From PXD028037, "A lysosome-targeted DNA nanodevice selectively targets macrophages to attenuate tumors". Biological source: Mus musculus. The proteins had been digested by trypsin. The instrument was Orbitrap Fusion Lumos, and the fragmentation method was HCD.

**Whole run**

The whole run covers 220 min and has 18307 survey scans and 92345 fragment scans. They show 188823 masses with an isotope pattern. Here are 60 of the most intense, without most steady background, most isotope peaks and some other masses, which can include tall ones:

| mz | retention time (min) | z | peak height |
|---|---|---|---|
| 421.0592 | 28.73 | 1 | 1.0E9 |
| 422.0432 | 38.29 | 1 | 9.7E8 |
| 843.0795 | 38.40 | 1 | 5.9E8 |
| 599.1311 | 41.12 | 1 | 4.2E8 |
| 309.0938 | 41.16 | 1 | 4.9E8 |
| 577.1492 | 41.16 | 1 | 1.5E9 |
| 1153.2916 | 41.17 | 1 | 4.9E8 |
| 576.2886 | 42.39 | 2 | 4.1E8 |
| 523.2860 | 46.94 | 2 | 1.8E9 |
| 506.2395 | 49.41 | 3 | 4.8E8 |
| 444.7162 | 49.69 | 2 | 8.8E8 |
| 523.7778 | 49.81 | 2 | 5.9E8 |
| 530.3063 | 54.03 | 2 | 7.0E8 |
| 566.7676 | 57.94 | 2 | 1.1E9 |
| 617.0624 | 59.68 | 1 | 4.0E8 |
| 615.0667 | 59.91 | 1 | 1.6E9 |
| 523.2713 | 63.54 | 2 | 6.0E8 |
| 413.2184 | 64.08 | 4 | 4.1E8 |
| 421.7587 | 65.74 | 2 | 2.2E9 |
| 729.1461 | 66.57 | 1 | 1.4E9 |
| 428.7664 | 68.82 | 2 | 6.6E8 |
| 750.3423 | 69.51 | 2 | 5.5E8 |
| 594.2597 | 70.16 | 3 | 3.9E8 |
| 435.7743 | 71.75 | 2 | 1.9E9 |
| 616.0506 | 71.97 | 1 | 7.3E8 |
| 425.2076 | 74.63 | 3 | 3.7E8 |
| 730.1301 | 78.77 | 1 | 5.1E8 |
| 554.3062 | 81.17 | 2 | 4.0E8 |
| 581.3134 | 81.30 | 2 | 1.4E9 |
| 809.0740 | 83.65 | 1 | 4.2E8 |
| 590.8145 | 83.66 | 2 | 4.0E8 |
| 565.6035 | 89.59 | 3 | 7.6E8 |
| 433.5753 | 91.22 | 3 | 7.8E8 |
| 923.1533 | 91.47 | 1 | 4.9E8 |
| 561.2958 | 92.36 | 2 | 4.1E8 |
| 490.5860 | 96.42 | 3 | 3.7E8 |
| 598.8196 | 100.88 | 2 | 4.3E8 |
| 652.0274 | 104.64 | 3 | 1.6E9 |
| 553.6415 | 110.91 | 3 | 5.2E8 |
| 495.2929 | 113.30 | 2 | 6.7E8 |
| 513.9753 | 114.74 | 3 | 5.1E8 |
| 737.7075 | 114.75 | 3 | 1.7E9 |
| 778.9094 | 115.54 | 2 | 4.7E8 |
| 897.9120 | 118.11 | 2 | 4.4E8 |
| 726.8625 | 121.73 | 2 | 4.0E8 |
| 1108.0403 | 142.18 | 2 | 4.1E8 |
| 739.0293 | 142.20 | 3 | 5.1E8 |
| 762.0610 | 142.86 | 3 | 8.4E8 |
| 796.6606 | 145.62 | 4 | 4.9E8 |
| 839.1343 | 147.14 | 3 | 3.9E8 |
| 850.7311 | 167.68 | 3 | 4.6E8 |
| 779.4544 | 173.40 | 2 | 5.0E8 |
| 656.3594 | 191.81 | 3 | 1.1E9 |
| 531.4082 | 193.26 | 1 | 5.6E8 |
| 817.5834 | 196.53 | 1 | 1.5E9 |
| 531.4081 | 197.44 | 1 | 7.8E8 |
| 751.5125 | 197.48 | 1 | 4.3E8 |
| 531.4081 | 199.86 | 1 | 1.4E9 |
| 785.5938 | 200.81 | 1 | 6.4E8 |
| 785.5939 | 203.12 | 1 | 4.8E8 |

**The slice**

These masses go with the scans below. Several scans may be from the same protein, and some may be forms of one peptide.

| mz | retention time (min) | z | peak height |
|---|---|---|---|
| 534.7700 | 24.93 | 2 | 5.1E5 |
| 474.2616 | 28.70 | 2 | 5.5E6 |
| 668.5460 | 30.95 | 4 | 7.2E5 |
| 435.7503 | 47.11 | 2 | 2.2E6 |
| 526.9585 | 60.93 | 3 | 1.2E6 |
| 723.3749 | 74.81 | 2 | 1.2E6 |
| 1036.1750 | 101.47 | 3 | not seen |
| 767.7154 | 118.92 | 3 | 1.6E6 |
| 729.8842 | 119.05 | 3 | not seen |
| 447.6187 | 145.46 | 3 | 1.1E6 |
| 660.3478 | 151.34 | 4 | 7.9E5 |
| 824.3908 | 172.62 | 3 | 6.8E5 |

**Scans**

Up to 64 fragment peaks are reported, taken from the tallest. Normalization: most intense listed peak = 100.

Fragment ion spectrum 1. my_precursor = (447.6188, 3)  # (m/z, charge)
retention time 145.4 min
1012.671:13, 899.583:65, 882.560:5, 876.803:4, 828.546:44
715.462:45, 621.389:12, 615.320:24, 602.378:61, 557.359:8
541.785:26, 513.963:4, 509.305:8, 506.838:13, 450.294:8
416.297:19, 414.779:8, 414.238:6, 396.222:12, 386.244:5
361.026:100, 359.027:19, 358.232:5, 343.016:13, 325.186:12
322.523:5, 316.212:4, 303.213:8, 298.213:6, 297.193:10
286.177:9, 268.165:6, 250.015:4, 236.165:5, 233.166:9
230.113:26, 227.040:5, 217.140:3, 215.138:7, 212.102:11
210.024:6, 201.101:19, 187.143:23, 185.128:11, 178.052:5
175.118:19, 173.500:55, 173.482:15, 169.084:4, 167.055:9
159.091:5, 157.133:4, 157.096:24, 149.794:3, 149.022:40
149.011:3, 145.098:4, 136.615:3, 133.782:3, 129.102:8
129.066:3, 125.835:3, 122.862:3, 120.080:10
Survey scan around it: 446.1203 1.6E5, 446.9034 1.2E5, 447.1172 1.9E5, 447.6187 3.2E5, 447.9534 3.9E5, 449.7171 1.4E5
Best match: VGATLALLWLKR
Posterior probability: 99%
Runners-up: n/a
Source protein: Glycolipid transfer protein (Gltp, Q9JL62)
Fragment assignments:
y7: 899.583
y4: 602.378
y5: 715.462
y6: 828.546
int GAT: 230.113
b2: 157.096
y1: 175.118
y3: 416.297
y8++: 506.838
y8: 1012.671
y11++: 621.389
int GAT-H2O: 212.102
int ATL: 286.177
y9++: 557.359
a2: 129.102
y2: 303.213
y6++: 414.779
y7++: 450.294
int LAL: 298.213
int ATL-H2O: 268.165
y5++: 358.232
y7-NH3: 882.560
imm W: 159.091

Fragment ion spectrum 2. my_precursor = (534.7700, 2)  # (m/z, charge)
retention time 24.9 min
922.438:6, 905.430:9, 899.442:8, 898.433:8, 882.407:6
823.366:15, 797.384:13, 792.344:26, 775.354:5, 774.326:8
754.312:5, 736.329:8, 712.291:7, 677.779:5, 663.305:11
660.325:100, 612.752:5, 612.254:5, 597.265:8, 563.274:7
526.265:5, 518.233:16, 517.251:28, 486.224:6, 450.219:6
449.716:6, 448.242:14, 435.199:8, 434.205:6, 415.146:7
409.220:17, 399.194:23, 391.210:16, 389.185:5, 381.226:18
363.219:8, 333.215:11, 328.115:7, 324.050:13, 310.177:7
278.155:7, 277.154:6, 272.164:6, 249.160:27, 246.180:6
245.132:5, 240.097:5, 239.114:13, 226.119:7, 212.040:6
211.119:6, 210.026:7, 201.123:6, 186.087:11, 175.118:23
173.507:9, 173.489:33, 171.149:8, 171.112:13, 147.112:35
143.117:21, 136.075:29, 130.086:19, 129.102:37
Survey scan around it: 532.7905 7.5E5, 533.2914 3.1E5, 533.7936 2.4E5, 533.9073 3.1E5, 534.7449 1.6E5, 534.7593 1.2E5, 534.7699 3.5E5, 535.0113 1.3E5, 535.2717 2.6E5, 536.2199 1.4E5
Best match: GLTHPDDSVK
Posterior probability: 99%
Runners-up: n/a
Source protein: 26S proteasome non-ATPase regulatory subunit 5 (Psmd5, Q8BJY1)
Fragment assignments:
y6: 660.325
y1-H2O: 129.102
y1: 147.112
y7++: 399.194
a2: 143.117
y1-NH3: 130.086
a4: 381.226
b4: 409.220
b4-H2O: 391.210
b8: 823.366
y4: 448.242
y7: 797.384
int TH: 239.114
b2: 171.112
y3: 333.215
y8 M+1: 899.442
b7: 736.329
y8: 898.433
int PDD: 328.115
y5: 563.274
int PDDS: 415.146
y2: 246.180
y8++ M+1: 450.219
b9: 922.438
y8++: 449.716
int TH-CO: 211.119
b3: 272.164
prec-NH3++: 526.265

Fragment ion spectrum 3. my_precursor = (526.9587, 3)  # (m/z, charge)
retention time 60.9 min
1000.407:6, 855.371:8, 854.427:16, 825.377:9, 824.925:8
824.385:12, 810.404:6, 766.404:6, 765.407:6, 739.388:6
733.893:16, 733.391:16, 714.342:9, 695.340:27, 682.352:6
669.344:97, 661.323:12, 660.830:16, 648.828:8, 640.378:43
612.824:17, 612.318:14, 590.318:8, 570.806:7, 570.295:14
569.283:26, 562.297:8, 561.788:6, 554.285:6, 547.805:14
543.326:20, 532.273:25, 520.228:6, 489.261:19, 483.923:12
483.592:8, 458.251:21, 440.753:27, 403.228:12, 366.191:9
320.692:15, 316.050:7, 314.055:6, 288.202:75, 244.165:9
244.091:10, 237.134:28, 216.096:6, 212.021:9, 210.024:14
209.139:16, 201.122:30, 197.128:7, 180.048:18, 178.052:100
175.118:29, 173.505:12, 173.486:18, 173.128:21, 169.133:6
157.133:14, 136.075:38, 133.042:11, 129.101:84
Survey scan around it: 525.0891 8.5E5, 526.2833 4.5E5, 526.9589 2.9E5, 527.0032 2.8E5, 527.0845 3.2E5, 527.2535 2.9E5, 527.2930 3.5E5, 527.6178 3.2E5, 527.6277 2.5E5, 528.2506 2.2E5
Best match: IKNEVDSTLTFRR
Posterior probability: 95%
Runners-up: n/a
Source protein: Succinate dehydrogenase [ubiquinone] iron-sulfur subunit, mitochondrial (Sdhb, Q9CQA3)
Fragment assignments:
y11++: 669.344
y1: 175.118
y7++: 440.753
y8-H2O++: 489.261
y10++ M+1: 612.824
y11-NH3++: 660.830
y12++ M+1: 733.893
y12++: 733.391
y10++: 612.318
y9++: 547.805

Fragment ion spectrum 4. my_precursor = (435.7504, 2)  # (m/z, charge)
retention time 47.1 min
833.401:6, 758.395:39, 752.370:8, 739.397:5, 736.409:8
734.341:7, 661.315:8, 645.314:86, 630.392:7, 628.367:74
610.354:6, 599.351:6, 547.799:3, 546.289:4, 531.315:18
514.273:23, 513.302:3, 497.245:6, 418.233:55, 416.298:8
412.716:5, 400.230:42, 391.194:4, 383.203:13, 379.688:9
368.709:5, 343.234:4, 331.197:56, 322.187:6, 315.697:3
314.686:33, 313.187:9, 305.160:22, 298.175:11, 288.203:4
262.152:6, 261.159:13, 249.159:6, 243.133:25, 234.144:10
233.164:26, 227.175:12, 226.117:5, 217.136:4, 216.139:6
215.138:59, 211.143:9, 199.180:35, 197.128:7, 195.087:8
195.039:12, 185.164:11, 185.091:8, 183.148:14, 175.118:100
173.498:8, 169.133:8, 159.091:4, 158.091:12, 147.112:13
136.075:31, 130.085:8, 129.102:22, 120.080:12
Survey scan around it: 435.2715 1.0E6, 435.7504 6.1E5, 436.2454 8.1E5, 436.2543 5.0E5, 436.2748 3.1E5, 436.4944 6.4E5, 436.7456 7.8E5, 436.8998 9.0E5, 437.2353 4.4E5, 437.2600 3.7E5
Best match: IEPLSPSK
Posterior probability: 99%
Runners-up: n/a
Source protein: FXYD domain-containing ion transport regulator 5 (Fxyd5, P97808)
Fragment assignments:
y6: 628.367
a2: 215.138
y3: 331.197
y4: 418.233
y6++: 314.686
b2: 243.133
y1-H2O: 129.102
y5: 531.315
y1: 147.112
int PLS: 298.175
y2: 234.144
y3-H2O: 313.187
y1-NH3: 130.085
y6-H2O: 610.354
a2 M+1: 216.139
y7-H2O: 739.397
y5-H2O: 513.302

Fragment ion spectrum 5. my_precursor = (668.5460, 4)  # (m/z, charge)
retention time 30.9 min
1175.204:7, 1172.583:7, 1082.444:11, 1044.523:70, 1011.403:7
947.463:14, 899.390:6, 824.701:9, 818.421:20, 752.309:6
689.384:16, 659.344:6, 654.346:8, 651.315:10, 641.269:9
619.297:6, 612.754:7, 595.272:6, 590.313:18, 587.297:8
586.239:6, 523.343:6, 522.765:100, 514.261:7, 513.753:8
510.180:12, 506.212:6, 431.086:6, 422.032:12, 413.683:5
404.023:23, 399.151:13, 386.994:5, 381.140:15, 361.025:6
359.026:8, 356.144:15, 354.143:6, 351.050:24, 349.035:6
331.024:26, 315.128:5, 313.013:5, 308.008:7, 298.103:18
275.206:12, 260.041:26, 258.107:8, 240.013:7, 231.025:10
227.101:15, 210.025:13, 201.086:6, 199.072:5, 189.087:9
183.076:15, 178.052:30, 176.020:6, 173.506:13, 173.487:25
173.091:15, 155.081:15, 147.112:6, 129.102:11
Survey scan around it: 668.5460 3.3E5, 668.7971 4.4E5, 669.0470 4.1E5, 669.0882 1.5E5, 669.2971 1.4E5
Best match: EADTEANHTESGQEGAPEEVADEKK
Posterior probability: 90%
Runners-up: n/a
Source protein: Condensin complex subunit 2 (Ncaph, Q8C156)
Fragment assignments:
y9++: 522.765
y9: 1044.523
y7: 818.421
y5: 590.313
b3-H2O: 298.103
y6: 689.384
int PEE: 356.144
a2: 173.091
int PE: 227.101
b2-H2O: 183.076
y8: 947.463
b4-H2O: 399.151
y2: 275.206
y1-H2O: 129.102
y12++: 651.315
y9-H2O++: 513.753
int QE: 258.107
y11: 1172.583
b12-H2O++: 612.754
y1: 147.112
b2: 201.086
int EAN: 315.128

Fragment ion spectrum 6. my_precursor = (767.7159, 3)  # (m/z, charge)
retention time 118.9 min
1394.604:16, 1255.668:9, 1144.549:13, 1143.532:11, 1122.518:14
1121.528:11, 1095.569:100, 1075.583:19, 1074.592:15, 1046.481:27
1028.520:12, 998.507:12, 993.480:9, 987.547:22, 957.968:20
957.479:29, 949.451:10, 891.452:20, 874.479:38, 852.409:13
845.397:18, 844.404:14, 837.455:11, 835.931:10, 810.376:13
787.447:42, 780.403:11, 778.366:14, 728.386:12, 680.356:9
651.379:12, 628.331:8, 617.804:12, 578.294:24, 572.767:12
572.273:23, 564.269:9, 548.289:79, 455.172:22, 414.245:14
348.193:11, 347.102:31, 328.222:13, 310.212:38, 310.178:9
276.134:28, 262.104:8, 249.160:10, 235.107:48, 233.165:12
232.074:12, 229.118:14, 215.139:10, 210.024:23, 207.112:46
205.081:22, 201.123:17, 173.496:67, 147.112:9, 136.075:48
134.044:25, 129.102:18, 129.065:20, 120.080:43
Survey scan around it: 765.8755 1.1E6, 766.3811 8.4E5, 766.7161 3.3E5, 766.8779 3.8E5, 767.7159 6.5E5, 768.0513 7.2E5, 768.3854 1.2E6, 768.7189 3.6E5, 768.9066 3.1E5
Best match: AYLSEGPYYVKPVATTAVEGAD
Posterior probability: 90%
Runners-up: n/a
Source protein: 26S proteasome non-ATPase regulatory subunit 5 (Psmd5, Q8BJY1)
Fragment assignments:
imm Y: 136.075
b2: 235.107
a2: 207.112
y1: 134.044
y2: 205.081
b3: 348.193
b10: 1143.532
b5: 564.269
y3: 262.104

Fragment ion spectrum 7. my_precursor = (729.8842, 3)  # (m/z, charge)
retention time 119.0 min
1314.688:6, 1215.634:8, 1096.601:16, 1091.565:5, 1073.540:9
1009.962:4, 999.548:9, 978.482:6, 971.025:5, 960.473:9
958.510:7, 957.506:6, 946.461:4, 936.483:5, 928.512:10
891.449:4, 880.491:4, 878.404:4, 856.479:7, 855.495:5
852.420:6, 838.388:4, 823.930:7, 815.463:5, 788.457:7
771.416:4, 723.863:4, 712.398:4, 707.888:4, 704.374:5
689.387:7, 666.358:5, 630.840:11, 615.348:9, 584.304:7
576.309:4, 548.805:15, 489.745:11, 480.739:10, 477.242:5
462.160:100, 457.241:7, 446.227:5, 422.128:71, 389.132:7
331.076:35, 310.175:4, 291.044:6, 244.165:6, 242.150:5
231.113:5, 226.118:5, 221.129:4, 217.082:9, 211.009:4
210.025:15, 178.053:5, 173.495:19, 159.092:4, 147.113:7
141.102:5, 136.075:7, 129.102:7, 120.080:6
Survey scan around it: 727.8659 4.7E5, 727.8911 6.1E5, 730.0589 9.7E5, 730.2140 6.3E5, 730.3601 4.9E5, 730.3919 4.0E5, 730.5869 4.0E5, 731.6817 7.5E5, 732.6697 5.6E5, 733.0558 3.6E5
Best match: unknown

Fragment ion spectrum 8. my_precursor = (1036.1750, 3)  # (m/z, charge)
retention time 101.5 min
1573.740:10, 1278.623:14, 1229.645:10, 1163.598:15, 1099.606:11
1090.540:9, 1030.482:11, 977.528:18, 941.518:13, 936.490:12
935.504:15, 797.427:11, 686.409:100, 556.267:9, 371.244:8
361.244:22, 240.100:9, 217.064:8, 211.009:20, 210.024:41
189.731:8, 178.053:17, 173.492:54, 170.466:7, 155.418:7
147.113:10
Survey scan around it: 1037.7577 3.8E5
Best match: KILEENITSAEASGEQQDGEYQPEVTLK
Posterior probability: 90%
Runners-up: n/a
Source protein: SRSF protein kinase 2 (Srpk2, A0A0R4J124)
Fragment assignments:
y6: 686.409
y3: 361.244
y8: 977.528
y10: 1163.598
y11: 1278.623
b10: 1099.606
y1: 147.113

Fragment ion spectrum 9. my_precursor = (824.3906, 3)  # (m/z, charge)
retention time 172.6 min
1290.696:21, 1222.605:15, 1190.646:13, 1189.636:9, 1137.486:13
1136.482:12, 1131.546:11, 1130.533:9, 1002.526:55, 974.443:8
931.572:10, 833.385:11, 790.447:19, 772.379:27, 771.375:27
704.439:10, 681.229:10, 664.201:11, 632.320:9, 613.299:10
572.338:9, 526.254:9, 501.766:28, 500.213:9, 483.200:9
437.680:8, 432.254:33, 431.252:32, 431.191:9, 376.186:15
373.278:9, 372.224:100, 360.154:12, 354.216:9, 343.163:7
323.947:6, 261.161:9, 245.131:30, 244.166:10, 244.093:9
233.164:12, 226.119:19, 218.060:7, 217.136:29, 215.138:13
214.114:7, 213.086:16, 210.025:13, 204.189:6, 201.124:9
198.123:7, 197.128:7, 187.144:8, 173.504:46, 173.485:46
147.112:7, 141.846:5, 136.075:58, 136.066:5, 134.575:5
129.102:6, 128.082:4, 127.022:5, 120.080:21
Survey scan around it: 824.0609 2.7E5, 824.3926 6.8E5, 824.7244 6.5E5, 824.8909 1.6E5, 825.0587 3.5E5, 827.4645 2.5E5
Best match: GC[Carbamidomethyl]DSNFIENVLGYPDFASIPQK
Posterior probability: 90%
Runners-up: n/a
Source protein: SEC24 homolog B, COPII coat complex component (Sec24b, Q80ZX0)
Fragment assignments:
y3: 372.224
imm Y: 136.075
y9: 1002.526
y9++: 501.766
imm F: 120.080
y7: 790.447
y11: 1222.605
b10 M+1: 1137.486
int PDF: 360.154
b10: 1136.482
b6-NH3: 664.201
b6: 681.229
int PDFA: 431.191
y5: 572.338
y3-H2O: 354.216
int ENV: 343.163
y1: 147.112
b2: 218.060
y1-H2O: 129.102

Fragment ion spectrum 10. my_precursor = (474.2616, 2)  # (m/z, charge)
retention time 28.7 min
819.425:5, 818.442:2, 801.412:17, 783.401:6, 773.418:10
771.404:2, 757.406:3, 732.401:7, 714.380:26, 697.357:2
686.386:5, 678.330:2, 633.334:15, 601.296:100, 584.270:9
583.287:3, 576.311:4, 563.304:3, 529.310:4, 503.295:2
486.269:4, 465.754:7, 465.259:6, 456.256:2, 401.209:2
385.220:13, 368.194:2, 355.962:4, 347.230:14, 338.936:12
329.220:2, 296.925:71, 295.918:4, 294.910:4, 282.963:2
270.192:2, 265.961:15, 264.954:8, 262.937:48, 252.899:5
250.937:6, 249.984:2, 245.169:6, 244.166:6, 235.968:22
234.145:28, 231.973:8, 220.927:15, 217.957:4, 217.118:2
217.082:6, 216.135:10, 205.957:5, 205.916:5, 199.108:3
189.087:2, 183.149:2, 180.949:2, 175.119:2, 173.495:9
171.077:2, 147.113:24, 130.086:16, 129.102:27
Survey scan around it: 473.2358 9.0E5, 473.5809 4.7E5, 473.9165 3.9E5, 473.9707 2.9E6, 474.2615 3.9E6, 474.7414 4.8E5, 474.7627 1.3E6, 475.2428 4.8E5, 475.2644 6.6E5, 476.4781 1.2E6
Best match: RIDTDLSK
Posterior probability: 99%
Runners-up: n/a
Source protein: Succinate dehydrogenase [ubiquinone] iron-sulfur subunit, mitochondrial (Sdhb, Q9CQA3)
Fragment assignments:
b5: 601.296
y2: 234.145
y1-H2O: 129.102
b6: 714.380
y1: 147.113
b7: 801.412
y1-NH3: 130.086
y3: 347.230
b3: 385.220
y2-H2O: 216.135
a7: 773.418
b5-NH3: 584.270
prec-NH3++: 465.754
prec-H2O++: 465.259
b7-H2O: 783.401
int DT: 217.082
a6: 686.386
b4: 486.269
y5: 563.304
b5-H2O: 583.287
int DT-CO: 189.087
b3-NH3: 368.194
y6: 678.330
b6-NH3: 697.357
y3-H2O: 329.220
b7++: 401.209
b2: 270.192
y2-NH3: 217.118

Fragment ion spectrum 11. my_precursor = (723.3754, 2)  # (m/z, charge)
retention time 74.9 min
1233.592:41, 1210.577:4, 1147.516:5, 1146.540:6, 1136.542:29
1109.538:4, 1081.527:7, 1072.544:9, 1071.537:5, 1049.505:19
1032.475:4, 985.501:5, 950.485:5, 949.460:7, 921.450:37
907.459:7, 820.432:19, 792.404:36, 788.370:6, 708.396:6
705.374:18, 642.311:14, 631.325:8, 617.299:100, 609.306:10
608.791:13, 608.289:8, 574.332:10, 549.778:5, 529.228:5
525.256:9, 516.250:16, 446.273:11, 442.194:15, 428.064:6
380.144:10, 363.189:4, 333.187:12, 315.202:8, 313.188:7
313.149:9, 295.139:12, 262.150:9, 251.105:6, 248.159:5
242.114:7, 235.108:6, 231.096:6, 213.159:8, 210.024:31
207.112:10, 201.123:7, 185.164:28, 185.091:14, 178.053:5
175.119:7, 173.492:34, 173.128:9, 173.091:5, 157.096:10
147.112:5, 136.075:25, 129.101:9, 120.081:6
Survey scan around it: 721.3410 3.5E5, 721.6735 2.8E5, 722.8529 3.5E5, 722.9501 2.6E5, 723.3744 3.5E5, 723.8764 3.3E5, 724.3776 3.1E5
Best match: VIPSQESMQLASR
Posterior probability: 99%
Runners-up: n/a
Source protein: Esterase OVCA2 (Ovca2, Q9D7E3)
Fragment assignments:
y11++: 617.299
y11: 1233.592
y8: 921.450
y7: 792.404
y10: 1136.542
a2: 185.164
y9: 1049.505
y6: 705.374
y9-H2O++: 516.250
int PSQE: 442.194
int PS: 185.091
y11-NH3++: 608.791
y3: 333.187
int PSQ-H2O: 295.139
y4: 446.273
y5: 574.332
int PS-CO: 157.096
int PSQ: 313.149
y2: 262.150
y9++: 525.256
y11-H2O++: 608.289
b2: 213.159
y1: 175.119
int QLA: 313.188
int PSQES: 529.228
y9-NH3: 1032.475

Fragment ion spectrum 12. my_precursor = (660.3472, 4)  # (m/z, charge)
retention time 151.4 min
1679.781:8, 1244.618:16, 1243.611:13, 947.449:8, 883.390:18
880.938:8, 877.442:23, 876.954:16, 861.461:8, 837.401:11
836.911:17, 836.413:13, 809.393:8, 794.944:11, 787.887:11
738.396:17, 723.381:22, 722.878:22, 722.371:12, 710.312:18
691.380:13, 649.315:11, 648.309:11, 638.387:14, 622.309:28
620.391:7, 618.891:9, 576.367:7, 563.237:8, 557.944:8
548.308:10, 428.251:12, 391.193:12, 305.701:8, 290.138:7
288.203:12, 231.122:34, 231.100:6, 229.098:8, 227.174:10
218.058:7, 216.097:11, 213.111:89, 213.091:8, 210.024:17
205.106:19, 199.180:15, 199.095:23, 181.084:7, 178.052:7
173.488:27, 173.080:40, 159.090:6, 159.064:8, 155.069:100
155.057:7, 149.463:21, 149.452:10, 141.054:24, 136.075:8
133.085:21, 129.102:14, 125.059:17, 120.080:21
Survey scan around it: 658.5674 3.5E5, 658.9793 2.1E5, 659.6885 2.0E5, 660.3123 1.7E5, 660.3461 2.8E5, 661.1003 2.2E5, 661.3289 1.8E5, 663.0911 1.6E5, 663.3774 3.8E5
Best match: GLKEPILQSPMSLPSLHVFGDTDR picked at isotope +1
Posterior probability: 85%
Runners-up: n/a
Source protein: Esterase OVCA2 (Ovca2, Q9D7E3)
Fragment assignments:
y11++: 622.309
y13++ M+2: 723.381
y13++ M+1: 722.878
imm F: 120.080
y6: 710.312
y15++ M+1: 836.911
y11 M+1: 1244.618
b6: 638.387
y11: 1243.611
y15++: 836.413
y3: 391.193
y13++: 722.371
b4: 428.251
y14++: 787.887
y15+++: 557.944
y5: 563.237

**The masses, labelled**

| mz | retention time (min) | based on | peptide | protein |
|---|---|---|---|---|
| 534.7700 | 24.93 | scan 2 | GLTHPDDSVK | Psmd5 |
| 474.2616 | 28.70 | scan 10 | RIDTDLSK | Sdhb |
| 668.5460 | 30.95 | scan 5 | EADTEANHTESGQEGAPEEVADEKK | Ncaph |
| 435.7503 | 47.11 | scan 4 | IEPLSPSK | Fxyd5 |
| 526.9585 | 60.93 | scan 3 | IKNEVDSTLTFRR | Sdhb |
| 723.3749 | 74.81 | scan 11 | VIPSQESMQLASR | Ovca2 |
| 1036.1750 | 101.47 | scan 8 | KILEENITSAEASGEQQDGEYQPEVTLK | Srpk2 |
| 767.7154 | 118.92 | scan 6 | AYLSEGPYYVKPVATTAVEGAD | Psmd5 |
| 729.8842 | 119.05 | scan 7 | no label | - |
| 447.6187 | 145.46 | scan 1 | VGATLALLWLKR | Gltp |
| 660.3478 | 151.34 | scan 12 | GLKEPILQSPMSLPSLHVFGDTDR picked at isotope +1 | Ovca2 |
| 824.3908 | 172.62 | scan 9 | GC[Carbamidomethyl]DSNFIENVLGYPDFASIPQK | Sec24b |

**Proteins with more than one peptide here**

- Scans 2 and 6: 2 peptides of 26S proteasome non-ATPase regulatory subunit 5 (Psmd5, Q8BJY1). These scans cover residues 91-100 and 483-504 of its 504 residues.
- Scans 3 and 10: 2 peptides of Succinate dehydrogenase [ubiquinone] iron-sulfur subunit, mitochondrial (Sdhb, Q9CQA3). These scans cover residues 81-93 and 118-125 of its 282 residues.
- Scans 11 and 12: 2 peptides of Esterase OVCA2 (Ovca2, Q9D7E3). These scans cover residues 155-191 of its 225 residues.